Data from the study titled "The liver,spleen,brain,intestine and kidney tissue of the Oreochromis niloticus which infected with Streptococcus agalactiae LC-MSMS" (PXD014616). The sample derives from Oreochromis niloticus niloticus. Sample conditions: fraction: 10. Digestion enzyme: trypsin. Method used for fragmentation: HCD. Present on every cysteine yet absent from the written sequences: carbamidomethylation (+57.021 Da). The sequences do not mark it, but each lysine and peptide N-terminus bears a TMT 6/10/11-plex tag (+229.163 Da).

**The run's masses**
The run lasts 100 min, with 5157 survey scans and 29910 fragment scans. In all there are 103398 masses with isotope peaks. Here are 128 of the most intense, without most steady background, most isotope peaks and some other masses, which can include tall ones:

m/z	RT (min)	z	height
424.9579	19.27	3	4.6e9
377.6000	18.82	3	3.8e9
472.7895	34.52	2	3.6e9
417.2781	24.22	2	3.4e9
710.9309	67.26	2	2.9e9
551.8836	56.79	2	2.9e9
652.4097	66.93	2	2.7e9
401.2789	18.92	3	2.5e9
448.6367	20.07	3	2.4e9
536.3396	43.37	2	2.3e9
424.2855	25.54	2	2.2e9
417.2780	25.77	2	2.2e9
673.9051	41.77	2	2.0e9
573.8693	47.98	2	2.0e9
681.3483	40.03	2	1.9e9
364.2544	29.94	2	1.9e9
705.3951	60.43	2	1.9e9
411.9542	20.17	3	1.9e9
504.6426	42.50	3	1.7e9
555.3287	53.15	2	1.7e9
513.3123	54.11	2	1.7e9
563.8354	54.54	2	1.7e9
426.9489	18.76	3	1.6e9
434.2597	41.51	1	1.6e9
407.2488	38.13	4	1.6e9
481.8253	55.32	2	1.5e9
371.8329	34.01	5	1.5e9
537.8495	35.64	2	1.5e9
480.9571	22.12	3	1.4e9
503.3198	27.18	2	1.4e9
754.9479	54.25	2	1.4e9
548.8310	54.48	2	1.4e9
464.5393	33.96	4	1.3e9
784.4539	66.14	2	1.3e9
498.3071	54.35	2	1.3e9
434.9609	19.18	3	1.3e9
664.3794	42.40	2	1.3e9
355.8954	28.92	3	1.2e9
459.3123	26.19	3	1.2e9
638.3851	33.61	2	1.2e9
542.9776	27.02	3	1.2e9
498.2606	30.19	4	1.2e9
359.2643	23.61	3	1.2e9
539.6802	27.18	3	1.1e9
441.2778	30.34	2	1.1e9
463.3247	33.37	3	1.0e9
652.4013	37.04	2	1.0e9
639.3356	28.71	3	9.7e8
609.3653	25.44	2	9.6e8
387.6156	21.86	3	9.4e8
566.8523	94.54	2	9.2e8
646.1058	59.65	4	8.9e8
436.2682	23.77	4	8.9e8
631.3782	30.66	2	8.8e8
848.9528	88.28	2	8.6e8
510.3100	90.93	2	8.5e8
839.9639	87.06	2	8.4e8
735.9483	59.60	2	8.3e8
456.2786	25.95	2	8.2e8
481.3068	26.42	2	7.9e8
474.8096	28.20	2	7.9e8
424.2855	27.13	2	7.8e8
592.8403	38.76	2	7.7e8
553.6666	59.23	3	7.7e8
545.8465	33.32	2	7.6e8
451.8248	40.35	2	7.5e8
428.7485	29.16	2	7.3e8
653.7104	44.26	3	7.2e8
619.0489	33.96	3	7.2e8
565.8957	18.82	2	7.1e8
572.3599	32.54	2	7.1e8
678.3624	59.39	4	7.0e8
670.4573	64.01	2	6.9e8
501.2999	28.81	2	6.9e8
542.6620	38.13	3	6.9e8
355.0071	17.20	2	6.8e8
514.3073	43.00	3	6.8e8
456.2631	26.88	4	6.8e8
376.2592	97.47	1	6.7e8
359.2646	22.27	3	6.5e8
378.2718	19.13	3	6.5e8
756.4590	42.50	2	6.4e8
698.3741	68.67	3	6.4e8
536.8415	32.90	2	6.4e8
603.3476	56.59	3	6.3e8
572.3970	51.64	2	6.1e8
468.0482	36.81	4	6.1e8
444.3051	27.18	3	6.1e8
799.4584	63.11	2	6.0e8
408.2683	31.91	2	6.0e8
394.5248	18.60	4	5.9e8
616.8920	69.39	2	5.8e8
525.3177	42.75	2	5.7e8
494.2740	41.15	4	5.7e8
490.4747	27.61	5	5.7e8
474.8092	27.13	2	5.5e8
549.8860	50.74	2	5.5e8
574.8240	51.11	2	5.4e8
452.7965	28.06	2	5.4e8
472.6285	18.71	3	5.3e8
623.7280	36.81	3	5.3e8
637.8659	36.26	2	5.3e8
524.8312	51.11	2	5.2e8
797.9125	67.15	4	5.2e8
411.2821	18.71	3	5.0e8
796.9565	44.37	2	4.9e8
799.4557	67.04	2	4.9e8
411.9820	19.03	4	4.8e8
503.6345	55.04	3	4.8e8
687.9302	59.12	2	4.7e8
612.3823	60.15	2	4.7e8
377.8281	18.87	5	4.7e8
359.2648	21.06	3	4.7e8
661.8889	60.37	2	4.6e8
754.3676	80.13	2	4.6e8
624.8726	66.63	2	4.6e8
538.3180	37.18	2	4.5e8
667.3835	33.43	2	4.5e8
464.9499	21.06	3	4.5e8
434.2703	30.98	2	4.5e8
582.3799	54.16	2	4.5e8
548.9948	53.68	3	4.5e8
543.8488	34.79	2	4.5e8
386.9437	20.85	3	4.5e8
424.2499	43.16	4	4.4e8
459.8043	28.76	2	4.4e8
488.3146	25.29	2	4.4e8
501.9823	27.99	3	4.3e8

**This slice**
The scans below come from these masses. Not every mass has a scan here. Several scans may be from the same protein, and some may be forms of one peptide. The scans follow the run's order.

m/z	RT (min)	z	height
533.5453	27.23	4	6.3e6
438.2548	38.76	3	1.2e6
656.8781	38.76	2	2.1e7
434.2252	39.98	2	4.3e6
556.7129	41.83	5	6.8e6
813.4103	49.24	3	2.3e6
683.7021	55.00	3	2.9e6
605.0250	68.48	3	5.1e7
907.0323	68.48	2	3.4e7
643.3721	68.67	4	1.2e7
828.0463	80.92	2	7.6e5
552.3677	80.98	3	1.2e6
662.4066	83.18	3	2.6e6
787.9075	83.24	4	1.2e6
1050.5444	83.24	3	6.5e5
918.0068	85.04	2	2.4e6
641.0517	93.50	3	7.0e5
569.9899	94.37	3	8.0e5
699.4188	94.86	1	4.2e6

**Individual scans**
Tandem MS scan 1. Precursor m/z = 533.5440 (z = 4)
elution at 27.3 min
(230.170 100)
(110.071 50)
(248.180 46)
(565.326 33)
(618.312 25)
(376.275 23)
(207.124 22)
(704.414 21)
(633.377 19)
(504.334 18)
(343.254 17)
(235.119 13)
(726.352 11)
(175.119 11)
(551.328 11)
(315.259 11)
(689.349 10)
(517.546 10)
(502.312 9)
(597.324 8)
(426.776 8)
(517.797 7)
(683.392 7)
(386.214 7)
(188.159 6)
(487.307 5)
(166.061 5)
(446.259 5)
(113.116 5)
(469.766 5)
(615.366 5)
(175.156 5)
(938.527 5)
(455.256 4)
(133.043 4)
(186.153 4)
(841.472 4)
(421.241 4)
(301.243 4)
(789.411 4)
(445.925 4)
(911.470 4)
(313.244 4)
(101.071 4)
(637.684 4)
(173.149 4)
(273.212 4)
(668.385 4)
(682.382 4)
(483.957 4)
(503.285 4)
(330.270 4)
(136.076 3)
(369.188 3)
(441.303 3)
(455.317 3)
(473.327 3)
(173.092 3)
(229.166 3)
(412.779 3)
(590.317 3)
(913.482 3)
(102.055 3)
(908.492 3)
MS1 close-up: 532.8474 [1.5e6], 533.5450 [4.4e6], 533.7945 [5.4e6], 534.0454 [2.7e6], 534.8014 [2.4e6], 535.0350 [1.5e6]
Top hit: ICDAM[Oxidation]KPHAEQK (confident)
Protein: Cystatin-B (LOC109203571, A0A669CGK0)
Peak labels:
| m/z | ion |
|---|---|
| 101.07 | imm Q |
| 102.06 | imm E |
| 110.07 | imm H |
| 133.04 | imm C(cam) |
| 230.17 | whole tag |
| 315.26 | a1 |
| 343.25 | b1 |
| 376.28 | y1 |
| 421.24 | y5^2 |
| 469.77 | y6^2 |
| 487.31 | y2-NH3 |
| 503.29 | b2 |
| 504.33 | y2 |
| 517.55 | precursor-CH4SO^4 |
| 517.80 | precursor-CH4SO^4+i |
| 590.32 | a3 |
| 597.32 | b6^2 |
| 615.37 | y3-H2O |
| 618.31 | b3 |
| 633.38 | y3 |
| 689.35 | b4 |
| 704.41 | y4 |
| 841.47 | y5 |
| 938.53 | y6 |

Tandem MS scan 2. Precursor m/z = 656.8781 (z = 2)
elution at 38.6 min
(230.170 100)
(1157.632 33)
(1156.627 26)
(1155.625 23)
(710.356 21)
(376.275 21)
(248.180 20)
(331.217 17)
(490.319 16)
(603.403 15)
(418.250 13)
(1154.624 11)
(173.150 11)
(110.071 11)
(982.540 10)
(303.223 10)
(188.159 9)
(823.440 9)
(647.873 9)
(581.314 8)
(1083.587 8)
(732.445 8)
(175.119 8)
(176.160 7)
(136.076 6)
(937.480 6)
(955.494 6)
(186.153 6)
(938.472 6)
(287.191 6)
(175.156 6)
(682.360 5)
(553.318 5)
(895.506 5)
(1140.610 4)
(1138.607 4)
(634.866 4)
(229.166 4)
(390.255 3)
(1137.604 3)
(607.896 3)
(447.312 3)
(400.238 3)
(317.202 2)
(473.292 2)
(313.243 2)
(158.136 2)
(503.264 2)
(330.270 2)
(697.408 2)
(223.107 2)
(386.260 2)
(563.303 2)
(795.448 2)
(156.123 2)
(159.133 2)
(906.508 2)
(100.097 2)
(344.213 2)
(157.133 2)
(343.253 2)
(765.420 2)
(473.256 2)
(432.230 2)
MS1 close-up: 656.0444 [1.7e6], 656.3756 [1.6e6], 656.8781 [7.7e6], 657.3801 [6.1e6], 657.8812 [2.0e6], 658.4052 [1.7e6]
Top hit: TSYELNK (confident)
Protein: Thyroxine-binding globulin (LOC100712102, I3JXF1)
Peak labels:
| m/z | ion |
|---|---|
| 136.08 | imm Y |
| 230.17 | whole tag |
| 303.22 | a1 |
| 331.22 | b1 |
| 376.28 | y1 |
| 390.26 | a2 |
| 400.24 | b2-H2O |
| 418.25 | b2 |
| 473.29 | y2-NH3 |
| 490.32 | y2 |
| 553.32 | a3 |
| 563.30 | b3-H2O |
| 581.31 | b3 |
| 603.40 | y3 |
| 647.87 | precursor-H2O^2 |
| 682.36 | a4 |
| 710.36 | b4 |
| 732.45 | y4 |
| 795.45 | a5 |
| 823.44 | b5 |
| 895.51 | y5 |
| 937.48 | b6 |
| 982.54 | y6 |

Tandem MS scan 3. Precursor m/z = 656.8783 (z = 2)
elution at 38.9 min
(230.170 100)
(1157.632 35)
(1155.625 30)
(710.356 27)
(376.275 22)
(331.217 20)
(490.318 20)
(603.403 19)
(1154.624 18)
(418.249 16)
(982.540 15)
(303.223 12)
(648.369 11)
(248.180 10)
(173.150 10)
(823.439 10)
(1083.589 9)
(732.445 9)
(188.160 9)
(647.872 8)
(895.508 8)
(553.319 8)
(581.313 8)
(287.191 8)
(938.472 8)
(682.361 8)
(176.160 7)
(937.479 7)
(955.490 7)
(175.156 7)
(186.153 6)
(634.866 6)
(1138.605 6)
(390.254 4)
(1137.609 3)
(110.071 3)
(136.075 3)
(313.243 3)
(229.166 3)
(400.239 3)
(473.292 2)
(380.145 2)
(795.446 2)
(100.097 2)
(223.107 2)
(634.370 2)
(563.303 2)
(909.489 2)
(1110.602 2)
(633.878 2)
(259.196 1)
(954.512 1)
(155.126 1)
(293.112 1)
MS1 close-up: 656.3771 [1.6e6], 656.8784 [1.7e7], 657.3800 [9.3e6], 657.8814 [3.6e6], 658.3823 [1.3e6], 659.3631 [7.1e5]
The same precursor as scan 2 and at about the same time. Recurring here: that scan's b5, b6, y1, y2, y3, y4, y5 and y6.
Top hit: TSYELNK (confident)
Protein: Thyroxine-binding globulin (LOC100712102, I3JXF1)
Peak labels:
| m/z | ion |
|---|---|
| 136.08 | imm Y |
| 230.17 | whole tag |
| 293.11 | int(YE) |
| 303.22 | a1 |
| 331.22 | b1 |
| 376.28 | y1 |
| 380.15 | int(SYE) |
| 390.25 | a2 |
| 400.24 | b2-H2O |
| 418.25 | b2 |
| 473.29 | y2-NH3 |
| 490.32 | y2 |
| 553.32 | a3 |
| 563.30 | b3-H2O |
| 581.31 | b3 |
| 603.40 | y3 |
| 647.87 | precursor-H2O^2 |
| 648.37 | precursor-NH3^2 |
| 682.36 | a4 |
| 710.36 | b4 |
| 732.45 | y4 |
| 795.45 | a5 |
| 823.44 | b5 |
| 895.51 | y5 |
| 909.49 | a6 |
| 937.48 | b6 |
| 982.54 | y6 |

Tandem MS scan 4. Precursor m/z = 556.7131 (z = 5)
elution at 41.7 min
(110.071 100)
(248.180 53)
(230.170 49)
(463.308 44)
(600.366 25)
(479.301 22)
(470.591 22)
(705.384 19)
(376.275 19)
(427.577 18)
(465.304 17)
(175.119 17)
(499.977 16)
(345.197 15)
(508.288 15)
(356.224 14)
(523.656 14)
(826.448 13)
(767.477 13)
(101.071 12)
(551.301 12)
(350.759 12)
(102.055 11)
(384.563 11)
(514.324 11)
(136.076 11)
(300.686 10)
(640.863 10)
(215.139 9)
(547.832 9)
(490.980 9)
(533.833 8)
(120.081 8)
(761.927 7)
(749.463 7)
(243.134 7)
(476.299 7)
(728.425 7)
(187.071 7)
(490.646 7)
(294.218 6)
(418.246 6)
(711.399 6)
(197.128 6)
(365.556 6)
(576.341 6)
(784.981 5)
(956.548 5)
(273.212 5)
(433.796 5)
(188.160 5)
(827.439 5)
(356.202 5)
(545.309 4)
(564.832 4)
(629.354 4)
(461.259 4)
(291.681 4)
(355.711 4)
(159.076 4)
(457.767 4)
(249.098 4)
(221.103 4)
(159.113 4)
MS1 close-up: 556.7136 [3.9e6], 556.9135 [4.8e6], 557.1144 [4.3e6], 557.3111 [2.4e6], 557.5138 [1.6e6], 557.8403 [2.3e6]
Top hit: KLPCHGEELELTSVQHSK (confident)
Protein: Cystatin-B (LOC109203571, A0A669CGK0)
Peak labels:
| m/z | ion |
|---|---|
| 101.07 | imm Q |
| 102.06 | imm E |
| 110.07 | imm H |
| 159.08 | int(GE-CO) |
| 187.07 | int(GE) |
| 197.13 | int(LT-H2O) |
| 215.14 | int(LT) |
| 230.17 | whole tag |
| 243.13 | int(EL) |
| 291.68 | y3-H2O^2 |
| 294.22 | b1^2 |
| 300.69 | y3^2 |
| 350.76 | b2^2 |
| 355.71 | y4-H2O^2 |
| 356.20 | y4-NH3^2 |
| 365.56 | b5^3 |
| 376.28 | y1 |
| 384.56 | b6^3 |
| 427.58 | b7^3 |
| 457.77 | y6^2 |
| 463.31 | y2 |
| 470.59 | b8^3 |
| 479.30 | b4^2 |
| 508.29 | y7^2 |
| 547.83 | b5^2 |
| 551.30 | b10^3 |
| 564.83 | y8^2 |
| 576.34 | b6^2 |
| 600.37 | y3 |
| 629.35 | y9^2 |
| 640.86 | b7^2 |
| 705.38 | b8^2 |
| 711.40 | y4-NH3 |
| 728.43 | y4 |
| 761.93 | b9^2 |
| 826.45 | b10^2 |

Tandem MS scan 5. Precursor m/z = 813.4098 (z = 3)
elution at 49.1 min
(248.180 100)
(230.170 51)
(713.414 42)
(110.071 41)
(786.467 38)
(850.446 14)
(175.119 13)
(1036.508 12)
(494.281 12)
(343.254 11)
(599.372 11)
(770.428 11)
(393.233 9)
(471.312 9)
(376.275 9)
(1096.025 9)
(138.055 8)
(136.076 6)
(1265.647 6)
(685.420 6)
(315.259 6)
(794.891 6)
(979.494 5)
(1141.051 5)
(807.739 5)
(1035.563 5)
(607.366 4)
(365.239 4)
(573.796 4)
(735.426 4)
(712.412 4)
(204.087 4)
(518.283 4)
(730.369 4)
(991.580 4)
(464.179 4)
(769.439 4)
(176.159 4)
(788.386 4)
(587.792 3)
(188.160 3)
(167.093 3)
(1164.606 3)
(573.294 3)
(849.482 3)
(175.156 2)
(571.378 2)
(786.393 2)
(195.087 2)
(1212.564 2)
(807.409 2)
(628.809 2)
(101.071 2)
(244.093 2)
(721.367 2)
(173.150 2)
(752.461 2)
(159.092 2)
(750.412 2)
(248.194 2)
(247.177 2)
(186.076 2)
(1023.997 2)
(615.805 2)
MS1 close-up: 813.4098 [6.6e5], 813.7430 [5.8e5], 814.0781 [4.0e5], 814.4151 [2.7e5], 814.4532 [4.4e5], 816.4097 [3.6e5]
Top hit: no peptide assigned

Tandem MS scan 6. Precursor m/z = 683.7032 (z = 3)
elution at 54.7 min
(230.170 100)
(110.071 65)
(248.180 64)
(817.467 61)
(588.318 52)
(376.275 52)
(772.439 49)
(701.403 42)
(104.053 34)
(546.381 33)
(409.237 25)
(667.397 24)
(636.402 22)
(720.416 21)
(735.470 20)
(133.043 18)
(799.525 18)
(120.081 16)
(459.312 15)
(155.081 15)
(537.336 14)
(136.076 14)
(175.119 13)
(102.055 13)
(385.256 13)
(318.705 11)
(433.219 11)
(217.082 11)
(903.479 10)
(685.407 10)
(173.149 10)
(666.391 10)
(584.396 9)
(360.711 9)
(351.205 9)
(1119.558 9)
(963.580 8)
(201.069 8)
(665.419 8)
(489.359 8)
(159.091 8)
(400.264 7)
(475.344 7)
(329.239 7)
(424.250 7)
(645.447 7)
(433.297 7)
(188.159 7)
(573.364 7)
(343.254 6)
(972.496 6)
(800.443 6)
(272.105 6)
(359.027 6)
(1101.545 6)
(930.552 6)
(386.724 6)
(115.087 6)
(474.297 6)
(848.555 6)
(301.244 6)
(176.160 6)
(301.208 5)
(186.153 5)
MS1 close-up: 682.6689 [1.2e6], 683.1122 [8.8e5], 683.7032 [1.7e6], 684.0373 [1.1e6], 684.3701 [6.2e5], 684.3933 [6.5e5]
Top hit: AATDLAMSELPPTHPIR (confident)
Protein: 14-3-3 protein epsilon (ywhae1, A0A669F6Q6)
Peak labels:
| m/z | ion |
|---|---|
| 102.06 | imm E |
| 104.05 | imm M |
| 110.07 | imm H |
| 175.12 | y1 |
| 230.17 | whole tag |
| 301.21 | b1 |
| 360.71 | y6^2 |
| 385.26 | y3 |
| 409.24 | y7^2 |
| 433.22 | int(PPTH) |
| 588.32 | b4 |
| 701.40 | b5 |
| 720.42 | y6 |
| 772.44 | b6 |
| 800.44 | y7-NH3 |
| 817.47 | y7 |
| 903.48 | b7 |
| 930.55 | y8 |
| 972.50 | b8-H2O |
| 1101.55 | b9-H2O |
| 1119.56 | b9 |
Looks chimeric with: HGIVVIDECPGVGIK (3+), giving y1 376.28, b2 424.25, y2 489.36, b3 537.34, y3 546.38, b4 636.40, y4 645.45, b5 735.47, y6 799.53, b6 848.56, b7 963.58

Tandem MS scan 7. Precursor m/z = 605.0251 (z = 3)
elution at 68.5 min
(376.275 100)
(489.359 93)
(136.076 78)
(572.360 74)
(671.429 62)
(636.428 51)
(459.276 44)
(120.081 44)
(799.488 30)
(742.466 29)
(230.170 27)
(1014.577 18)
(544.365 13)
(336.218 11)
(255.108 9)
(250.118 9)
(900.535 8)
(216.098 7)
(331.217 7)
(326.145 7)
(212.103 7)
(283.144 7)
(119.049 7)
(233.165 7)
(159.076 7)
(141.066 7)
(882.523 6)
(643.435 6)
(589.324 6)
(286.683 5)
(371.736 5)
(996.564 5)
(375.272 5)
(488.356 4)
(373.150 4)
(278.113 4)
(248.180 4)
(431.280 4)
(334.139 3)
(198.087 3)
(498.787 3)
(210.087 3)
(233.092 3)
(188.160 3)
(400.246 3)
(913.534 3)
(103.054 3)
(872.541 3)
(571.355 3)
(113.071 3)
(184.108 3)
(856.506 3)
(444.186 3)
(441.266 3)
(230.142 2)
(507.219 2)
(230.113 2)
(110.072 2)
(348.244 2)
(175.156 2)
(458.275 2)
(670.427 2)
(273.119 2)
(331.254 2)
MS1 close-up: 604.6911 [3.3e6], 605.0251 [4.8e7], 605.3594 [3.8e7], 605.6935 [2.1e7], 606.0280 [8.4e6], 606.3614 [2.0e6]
Top hit: TQLVAGTNYFIK (confident)
Protein: Cystatin-B (LOC109203571, A0A669CGK0)
Peak labels:
| m/z | ion |
|---|---|
| 120.08 | imm F |
| 136.08 | imm Y |
| 141.07 | int(GT-H2O) |
| 159.08 | int(GT) |
| 198.09 | int(TN-H2O) |
| 212.10 | int(AGT-H2O) |
| 216.10 | int(TN) |
| 230.11 | int(AGT) |
| 230.17 | whole tag |
| 250.12 | int(NY-CO) |
| 255.11 | int(GTN-H2O) |
| 273.12 | int(GTN) |
| 278.11 | int(NY) |
| 331.22 | b1 |
| 376.28 | y1 |
| 400.25 | y4^2 |
| 431.28 | a2 |
| 441.27 | b2-H2O |
| 459.28 | b2 |
| 489.36 | y2 |
| 498.79 | y6-H2O^2 |
| 544.37 | a3 |
| 572.36 | b3 |
| 636.43 | y3 |
| 643.44 | a4 |
| 671.43 | b4 |
| 742.47 | b5 |
| 799.49 | b6 |
| 872.54 | a7 |
| 882.52 | b7-H2O |
| 900.54 | b7 |
| 913.53 | y5 |
| 996.56 | b8-H2O |
| 1014.58 | b8 |

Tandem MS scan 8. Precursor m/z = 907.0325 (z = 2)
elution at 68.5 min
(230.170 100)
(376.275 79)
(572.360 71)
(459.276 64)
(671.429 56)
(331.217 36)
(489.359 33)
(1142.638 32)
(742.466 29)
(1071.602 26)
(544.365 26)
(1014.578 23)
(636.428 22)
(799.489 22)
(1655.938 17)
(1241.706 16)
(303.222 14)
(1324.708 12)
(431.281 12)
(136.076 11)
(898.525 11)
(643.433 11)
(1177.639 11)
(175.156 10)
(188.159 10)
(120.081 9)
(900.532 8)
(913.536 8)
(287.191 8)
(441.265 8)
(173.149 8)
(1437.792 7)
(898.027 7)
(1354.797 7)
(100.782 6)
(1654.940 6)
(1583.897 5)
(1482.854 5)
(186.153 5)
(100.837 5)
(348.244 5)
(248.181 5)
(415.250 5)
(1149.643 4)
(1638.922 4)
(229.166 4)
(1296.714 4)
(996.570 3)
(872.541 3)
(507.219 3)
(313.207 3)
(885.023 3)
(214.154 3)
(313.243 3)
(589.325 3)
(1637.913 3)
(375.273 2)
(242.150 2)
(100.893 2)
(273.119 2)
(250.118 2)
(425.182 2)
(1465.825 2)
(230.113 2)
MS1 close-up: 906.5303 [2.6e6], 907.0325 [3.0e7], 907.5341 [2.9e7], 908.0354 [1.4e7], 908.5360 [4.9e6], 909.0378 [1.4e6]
Same neutral mass as scan 7, in a different charge state and at about the same time. Recurring here: that scan's b5, b6, b7, b8, y1, y2, y3 and y5.
Top hit: TQLVAGTNYFIK (confident)
Protein: Cystatin-B (LOC109203571, A0A669CGK0)
Peak labels:
| m/z | ion |
|---|---|
| 120.08 | imm F |
| 136.08 | imm Y |
| 214.15 | int(QL-CO) |
| 230.11 | int(AGT) |
| 230.17 | whole tag |
| 242.15 | int(QL) |
| 273.12 | int(GTN) |
| 303.22 | a1 |
| 331.22 | b1 |
| 376.28 | y1 |
| 425.18 | int(NYF) |
| 431.28 | a2 |
| 441.27 | b2-H2O |
| 459.28 | b2 |
| 489.36 | y2 |
| 544.37 | a3 |
| 572.36 | b3 |
| 636.43 | y3 |
| 643.43 | a4 |
| 671.43 | b4 |
| 742.47 | b5 |
| 799.49 | b6 |
| 872.54 | a7 |
| 898.03 | precursor-H2O^2 |
| 898.53 | precursor-NH3^2 |
| 900.53 | b7 |
| 913.54 | y5 |
| 996.57 | b8-H2O |
| 1014.58 | b8 |
| 1071.60 | y7 |
| 1142.64 | y8 |
| 1149.64 | a9 |
| 1177.64 | b9 |
| 1241.71 | y9 |
| 1296.71 | a10 |
| 1324.71 | b10 |
| 1354.80 | y10 |
| 1437.79 | b11 |
| 1465.83 | y11-NH3 |
| 1482.85 | y11 |

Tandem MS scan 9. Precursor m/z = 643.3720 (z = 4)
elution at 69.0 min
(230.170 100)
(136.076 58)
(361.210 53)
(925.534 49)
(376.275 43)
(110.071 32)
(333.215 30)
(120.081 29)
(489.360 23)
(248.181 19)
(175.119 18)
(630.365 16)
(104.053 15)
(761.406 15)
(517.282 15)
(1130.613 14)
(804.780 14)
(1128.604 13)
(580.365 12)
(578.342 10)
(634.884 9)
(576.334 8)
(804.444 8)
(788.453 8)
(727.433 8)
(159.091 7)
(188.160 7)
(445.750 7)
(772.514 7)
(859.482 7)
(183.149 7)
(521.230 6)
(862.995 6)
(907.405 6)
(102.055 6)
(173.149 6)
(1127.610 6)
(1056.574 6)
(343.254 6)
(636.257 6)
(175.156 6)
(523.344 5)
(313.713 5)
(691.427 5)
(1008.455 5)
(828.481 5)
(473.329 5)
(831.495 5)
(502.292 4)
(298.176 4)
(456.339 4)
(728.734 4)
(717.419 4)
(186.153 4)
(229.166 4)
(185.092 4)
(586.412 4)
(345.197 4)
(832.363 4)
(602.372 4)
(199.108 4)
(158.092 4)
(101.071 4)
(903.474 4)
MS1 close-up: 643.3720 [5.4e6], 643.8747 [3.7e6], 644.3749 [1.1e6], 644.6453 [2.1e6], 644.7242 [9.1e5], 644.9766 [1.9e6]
Top hit: DLKPENILLDDYGHIK (leaning)
Protein: phosphorylase kinase (PHKG2, A0A669EBR2), if the peptide is right
Peak labels:
| m/z | ion |
|---|---|
| 102.06 | imm E |
| 110.07 | imm H |
| 136.08 | imm Y |
| 230.17 | whole tag |
| 313.71 | y3^2 |
| 345.20 | b1 |
| 376.28 | y1 |
| 489.36 | y2 |
| 578.34 | b6^2 |
| 634.88 | b7^2 |
| 691.43 | b8^2 |
| 863.00 | b11^2 |
Looks chimeric with: MPTFGFK (2+), giving y2 523.34, y3 580.37, y4 727.43, y5 828.48, y6 925.53

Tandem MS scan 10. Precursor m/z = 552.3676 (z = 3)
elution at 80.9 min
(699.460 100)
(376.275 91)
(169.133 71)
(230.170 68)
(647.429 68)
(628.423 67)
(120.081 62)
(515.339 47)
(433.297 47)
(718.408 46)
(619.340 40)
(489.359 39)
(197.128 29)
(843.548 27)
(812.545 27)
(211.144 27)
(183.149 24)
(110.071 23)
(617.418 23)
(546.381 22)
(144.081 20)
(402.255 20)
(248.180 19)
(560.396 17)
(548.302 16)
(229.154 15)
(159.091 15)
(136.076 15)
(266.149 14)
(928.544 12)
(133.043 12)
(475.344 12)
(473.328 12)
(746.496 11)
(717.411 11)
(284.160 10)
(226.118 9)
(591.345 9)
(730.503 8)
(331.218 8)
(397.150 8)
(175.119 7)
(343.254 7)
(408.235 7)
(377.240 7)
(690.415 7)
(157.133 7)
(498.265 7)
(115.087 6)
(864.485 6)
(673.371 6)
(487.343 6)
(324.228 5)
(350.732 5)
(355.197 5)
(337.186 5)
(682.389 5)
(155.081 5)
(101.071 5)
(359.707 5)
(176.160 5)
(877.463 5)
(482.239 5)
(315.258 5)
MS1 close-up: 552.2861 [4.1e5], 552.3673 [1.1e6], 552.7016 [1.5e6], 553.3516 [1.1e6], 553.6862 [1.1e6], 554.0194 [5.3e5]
Top hit: TALLAIPVSALK (confident)
Protein: 26S proteasome non-ATPase regulatory subunit 5 (PSMD5, I3JKH9)
Peak labels:
| m/z | ion |
|---|---|
| 230.17 | whole tag |
| 266.15 | int(PVS-H2O) |
| 284.16 | int(PVS) |
| 331.22 | b1 |
| 355.20 | int(PVSA) |
| 376.28 | y1 |
| 402.26 | b2 |
| 487.34 | a3 |
| 489.36 | y2 |
| 515.34 | b3 |
| 560.40 | y3 |
| 628.42 | b4 |
| 647.43 | y4 |
| 699.46 | b5 |
| 746.50 | y5 |
| 812.55 | b6 |
| 843.55 | y6 |

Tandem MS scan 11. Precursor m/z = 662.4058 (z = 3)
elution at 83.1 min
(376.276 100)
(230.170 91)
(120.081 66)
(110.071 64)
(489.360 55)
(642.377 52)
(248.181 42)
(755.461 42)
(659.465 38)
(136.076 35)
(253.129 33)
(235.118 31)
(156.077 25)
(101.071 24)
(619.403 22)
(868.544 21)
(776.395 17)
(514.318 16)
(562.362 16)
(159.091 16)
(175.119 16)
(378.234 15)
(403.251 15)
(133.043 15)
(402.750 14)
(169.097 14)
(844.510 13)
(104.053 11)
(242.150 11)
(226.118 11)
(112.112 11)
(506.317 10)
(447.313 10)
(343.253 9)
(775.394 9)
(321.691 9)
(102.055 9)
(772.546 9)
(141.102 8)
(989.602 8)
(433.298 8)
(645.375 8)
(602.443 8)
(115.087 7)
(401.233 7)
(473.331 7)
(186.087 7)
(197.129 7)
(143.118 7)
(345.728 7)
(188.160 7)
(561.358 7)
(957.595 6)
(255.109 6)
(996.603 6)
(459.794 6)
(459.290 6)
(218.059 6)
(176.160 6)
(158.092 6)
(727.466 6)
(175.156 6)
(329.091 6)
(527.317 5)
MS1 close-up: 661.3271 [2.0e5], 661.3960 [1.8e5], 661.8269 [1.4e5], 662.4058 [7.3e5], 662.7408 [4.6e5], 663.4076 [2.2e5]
Top hit: GNLQLLQGCLGILK (confident)
Protein: Sorting nexin (SNX6, I3JYE0)
Peak labels:
| m/z | ion |
|---|---|
| 101.07 | imm Q |
| 133.04 | imm C(cam) |
| 230.17 | whole tag |
| 376.28 | y1 |
| 401.23 | b2 |
| 489.36 | y2 |
| 514.32 | b3 |
| 602.44 | y3 |
| 642.38 | b4 |
| 659.47 | y4 |
| 727.47 | a5 |
| 755.46 | b5 |
| 772.55 | y5 |
| 868.54 | b6 |
| 989.60 | y7 |
| 996.60 | b7 |

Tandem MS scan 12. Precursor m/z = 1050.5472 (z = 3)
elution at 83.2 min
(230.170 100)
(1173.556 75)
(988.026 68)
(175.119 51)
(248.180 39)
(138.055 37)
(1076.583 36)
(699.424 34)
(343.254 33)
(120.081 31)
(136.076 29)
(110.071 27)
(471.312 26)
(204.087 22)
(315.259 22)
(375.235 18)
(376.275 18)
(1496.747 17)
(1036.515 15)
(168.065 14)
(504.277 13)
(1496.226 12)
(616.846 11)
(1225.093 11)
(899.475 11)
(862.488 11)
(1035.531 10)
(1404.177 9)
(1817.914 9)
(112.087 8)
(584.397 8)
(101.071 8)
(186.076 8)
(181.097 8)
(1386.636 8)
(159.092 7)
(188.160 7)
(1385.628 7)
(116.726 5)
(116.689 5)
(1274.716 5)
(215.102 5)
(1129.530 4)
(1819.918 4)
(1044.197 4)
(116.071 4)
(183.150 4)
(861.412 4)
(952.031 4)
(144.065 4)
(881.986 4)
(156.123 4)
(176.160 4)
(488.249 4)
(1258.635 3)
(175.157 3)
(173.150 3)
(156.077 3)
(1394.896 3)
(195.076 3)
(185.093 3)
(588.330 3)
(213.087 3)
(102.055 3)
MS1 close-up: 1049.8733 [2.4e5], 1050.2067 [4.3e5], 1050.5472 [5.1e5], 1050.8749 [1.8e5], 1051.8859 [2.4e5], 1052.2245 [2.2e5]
Top hit: LQLDYVDVVFANRPDPNTPMEETVR as its M+2 isotope (fairly confident)
Protein: Voltage-gated potassium channel subunit beta-2 (KCNAB2, A0A669BGM0)
Peak labels:
| m/z | ion |
|---|---|
| 101.07 | imm Q |
| 102.06 | imm E |
| 112.09 | imm R-NH3 |
| 120.08 | imm F |
| 136.08 | imm Y |
| 175.12 | y1 |
| 185.09 | int(PD-CO) |
| 213.09 | int(PD) |
| 215.10 | int(VD) |
| 230.17 | whole tag |
| 315.26 | a1 |
| 343.25 | b1 |
| 375.24 | y3 |
| 471.31 | b2 |
| 504.28 | y4 |
| 584.40 | b3 |
| 699.42 | b4 |
| 861.41 | y7 |
| 862.49 | b5 |
| 881.99 | b13^2 |
| 988.03 | b15^2 |
| 1036.52 | y18^2 |
| 1044.20 | precursor-NH3^3 |
| 1076.58 | b7 |
| 1173.56 | y10 |
| 1225.09 | y21^2 |
| 1274.72 | b9 |
| 1385.63 | y12 |
| 1386.64 | y12+i |

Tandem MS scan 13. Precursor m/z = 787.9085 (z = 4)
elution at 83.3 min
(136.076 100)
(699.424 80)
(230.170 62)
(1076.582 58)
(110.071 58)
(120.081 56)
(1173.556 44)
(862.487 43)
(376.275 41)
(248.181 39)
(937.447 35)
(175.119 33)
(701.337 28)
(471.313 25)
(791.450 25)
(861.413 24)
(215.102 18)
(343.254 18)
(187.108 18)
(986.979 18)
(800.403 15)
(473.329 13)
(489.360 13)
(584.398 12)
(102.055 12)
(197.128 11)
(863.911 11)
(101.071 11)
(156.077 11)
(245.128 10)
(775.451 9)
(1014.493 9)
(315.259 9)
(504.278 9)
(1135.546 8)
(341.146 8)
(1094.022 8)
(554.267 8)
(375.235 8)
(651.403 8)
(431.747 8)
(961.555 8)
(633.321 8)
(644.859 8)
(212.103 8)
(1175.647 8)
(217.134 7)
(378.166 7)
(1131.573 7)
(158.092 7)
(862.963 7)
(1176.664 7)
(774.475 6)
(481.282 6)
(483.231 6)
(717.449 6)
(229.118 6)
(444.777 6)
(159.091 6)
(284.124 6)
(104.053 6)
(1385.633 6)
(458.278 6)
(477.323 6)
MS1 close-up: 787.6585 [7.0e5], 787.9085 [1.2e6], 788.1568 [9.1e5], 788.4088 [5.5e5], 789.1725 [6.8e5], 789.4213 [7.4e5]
Top hit: LQLDYVDVVFANRPDPNTPMEETVR as its M+1 isotope (confident)
Protein: Voltage-gated potassium channel subunit beta-2 (KCNAB2, A0A669BGM0)
Peak labels:
| m/z | ion |
|---|---|
| 101.07 | imm Q |
| 102.06 | imm E |
| 104.05 | imm M |
| 120.08 | imm F |
| 136.08 | imm Y |
| 158.09 | y1-NH3 |
| 175.12 | y1 |
| 187.11 | int(VD-CO) |
| 212.10 | int(PN) |
| 215.10 | int(VD) |
| 229.12 | int(LD) |
| 230.17 | whole tag |
| 315.26 | a1 |
| 343.25 | b1 |
| 375.24 | y3 |
| 378.17 | int(DYV) |
| 471.31 | b2 |
| 483.23 | int(NRPD) |
| 504.28 | y4 |
| 584.40 | b3 |
| 633.32 | y5 |
| 699.42 | b4 |
| 861.41 | y7 |
| 862.49 | b5 |
| 863.91 | y15^2 |
| 937.45 | y16^2 |
| 961.56 | b6 |
| 986.98 | y17^2 |
| 1076.58 | b7 |
| 1094.02 | y19^2 |
| 1173.56 | y10 |
| 1175.65 | b8 |
| 1385.63 | y12 |

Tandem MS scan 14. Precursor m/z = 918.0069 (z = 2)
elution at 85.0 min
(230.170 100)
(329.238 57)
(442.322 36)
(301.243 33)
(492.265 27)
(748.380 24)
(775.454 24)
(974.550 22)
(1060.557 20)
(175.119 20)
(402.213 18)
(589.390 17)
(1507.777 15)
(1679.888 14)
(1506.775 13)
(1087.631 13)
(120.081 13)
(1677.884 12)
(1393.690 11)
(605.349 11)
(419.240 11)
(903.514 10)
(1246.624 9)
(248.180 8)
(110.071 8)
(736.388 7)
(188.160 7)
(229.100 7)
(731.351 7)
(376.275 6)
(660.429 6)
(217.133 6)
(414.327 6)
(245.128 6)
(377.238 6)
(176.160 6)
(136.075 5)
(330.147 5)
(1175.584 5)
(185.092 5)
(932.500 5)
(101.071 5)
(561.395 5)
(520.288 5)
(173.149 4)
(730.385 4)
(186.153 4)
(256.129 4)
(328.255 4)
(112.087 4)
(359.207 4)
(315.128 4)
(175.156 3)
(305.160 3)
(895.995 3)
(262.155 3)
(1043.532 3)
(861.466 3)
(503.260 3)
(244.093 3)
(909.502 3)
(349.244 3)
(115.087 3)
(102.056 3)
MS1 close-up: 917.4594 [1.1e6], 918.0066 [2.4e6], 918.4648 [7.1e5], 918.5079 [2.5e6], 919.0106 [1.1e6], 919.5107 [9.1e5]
Top hit: no confident match

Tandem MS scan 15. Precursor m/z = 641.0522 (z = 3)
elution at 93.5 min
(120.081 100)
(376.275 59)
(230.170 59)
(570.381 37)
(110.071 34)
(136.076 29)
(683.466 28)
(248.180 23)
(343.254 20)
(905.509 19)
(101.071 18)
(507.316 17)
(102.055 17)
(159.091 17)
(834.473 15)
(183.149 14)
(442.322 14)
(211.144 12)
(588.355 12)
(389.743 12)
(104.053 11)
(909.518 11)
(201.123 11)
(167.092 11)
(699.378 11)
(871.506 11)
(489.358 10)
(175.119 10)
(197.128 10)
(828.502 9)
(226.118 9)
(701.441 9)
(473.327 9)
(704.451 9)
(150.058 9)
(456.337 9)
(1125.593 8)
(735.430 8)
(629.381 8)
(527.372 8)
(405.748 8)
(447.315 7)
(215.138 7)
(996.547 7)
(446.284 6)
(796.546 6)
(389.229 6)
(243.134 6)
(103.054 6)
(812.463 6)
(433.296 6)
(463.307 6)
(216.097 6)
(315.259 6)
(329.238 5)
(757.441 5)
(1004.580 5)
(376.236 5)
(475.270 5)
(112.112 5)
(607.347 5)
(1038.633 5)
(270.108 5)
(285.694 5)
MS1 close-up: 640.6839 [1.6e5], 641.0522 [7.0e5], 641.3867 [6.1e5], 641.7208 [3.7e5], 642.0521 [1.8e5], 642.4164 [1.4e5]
Top hit: LVQLIESPIFTYLR (confident)
Protein: Protein VAC14 homolog (VAC14, I3KYP5)
Peak labels:
| m/z | ion |
|---|---|
| 101.07 | imm Q |
| 102.06 | imm E |
| 120.08 | imm F |
| 136.08 | imm Y |
| 175.12 | y1 |
| 230.17 | whole tag |
| 315.26 | a1 |
| 343.25 | b1 |
| 442.32 | b2 |
| 570.38 | b3 |
| 683.47 | b4 |
| 699.38 | y5 |
| 796.55 | b5 |
| 812.46 | y6 |
| 909.52 | y7 |
| 996.55 | y8 |
| 1125.59 | y9 |

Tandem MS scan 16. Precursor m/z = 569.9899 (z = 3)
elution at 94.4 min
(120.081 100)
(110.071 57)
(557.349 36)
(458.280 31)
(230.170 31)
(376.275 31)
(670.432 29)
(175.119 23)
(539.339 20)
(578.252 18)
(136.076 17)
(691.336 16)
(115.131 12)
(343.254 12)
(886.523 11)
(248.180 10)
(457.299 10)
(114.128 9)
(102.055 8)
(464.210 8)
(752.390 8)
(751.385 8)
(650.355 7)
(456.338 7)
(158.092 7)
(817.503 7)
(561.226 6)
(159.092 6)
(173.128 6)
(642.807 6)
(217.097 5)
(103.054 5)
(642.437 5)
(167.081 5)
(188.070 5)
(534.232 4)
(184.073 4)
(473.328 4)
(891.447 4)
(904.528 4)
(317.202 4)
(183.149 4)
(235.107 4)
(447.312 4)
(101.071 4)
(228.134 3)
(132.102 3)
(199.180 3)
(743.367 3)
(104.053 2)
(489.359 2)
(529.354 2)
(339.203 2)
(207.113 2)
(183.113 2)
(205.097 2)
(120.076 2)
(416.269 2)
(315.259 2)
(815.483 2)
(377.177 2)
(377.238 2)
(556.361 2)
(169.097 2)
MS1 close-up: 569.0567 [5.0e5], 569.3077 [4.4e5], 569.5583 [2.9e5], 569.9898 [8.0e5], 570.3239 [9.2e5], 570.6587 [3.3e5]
Top hit: LDVIFSLLNSSDR (confident)
Protein: 26S proteasome non-ATPase regulatory subunit 5 (PSMD5, I3JKH9)
Peak labels:
| m/z | ion |
|---|---|
| 120.08 | imm F |
| 158.09 | y1-NH3 |
| 175.12 | y1 |
| 207.11 | int(FS-CO) |
| 217.10 | int(FS-H2O) |
| 228.13 | int(LN) |
| 230.17 | whole tag |
| 235.11 | int(FS) |
| 315.26 | a1 |
| 343.25 | b1 |
| 377.18 | y3 |
| 458.28 | b2 |
| 464.21 | y4 |
| 529.35 | a3 |
| 539.34 | b3-H2O |
| 557.35 | b3 |
| 561.23 | y5-NH3 |
| 578.25 | y5 |
| 642.44 | a4 |
| 670.43 | b4 |
| 691.34 | y6 |
| 817.50 | b5 |
| 886.52 | b6-H2O |
| 891.45 | y8 |
| 904.53 | b6 |

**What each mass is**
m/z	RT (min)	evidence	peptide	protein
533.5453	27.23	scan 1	ICDAM[Oxidation]KPHAEQK	Cystatin-B (A0A669CGK0)
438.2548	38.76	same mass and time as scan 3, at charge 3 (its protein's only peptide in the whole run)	TSYELNK	Thyroxine-binding globulin (I3JXF1) (rests on one peptide)
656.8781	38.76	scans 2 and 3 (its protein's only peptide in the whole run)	TSYELNK	Thyroxine-binding globulin (I3JXF1) (rests on one peptide)
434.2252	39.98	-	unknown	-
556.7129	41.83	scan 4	KLPCHGEELELTSVQHSK	Cystatin-B (A0A669CGK0)
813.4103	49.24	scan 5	unknown	-
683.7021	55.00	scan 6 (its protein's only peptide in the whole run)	AATDLAMSELPPTHPIR	ywhae1 (rests on one peptide)
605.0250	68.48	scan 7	TQLVAGTNYFIK	Cystatin-B (A0A669CGK0)
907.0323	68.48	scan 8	TQLVAGTNYFIK	Cystatin-B (A0A669CGK0)
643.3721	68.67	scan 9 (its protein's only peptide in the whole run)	DLKPENILLDDYGHIK (uncertain)	PHKG2, if the peptide is right (rests on one peptide)
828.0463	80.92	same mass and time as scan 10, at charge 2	TALLAIPVSALK	PSMD5
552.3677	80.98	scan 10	TALLAIPVSALK	PSMD5
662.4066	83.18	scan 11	GNLQLLQGCLGILK	SNX6
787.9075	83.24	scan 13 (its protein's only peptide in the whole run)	LQLDYVDVVFANRPDPNTPMEETVR as its M+1 isotope	KCNAB2 (rests on one peptide)
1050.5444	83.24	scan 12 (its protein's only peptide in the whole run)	LQLDYVDVVFANRPDPNTPMEETVR as its M+2 isotope	KCNAB2 (rests on one peptide)
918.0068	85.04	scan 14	unknown	-
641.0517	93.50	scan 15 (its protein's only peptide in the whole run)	LVQLIESPIFTYLR	VAC14 (rests on one peptide)
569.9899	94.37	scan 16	LDVIFSLLNSSDR	PSMD5
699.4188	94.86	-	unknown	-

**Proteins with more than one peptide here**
- Scans 1, 4, 7 and 8: 3 peptides of Cystatin-B (LOC109203571, A0A669CGK0). These scans cover residues 20-31, 46-57 and 73-90 of its 99 residues.
- Scans 10 and 16: 2 peptides of 26S proteasome non-ATPase regulatory subunit 5 (PSMD5, I3JKH9). These scans cover residues 47-58 and 66-78 of its 524 residues.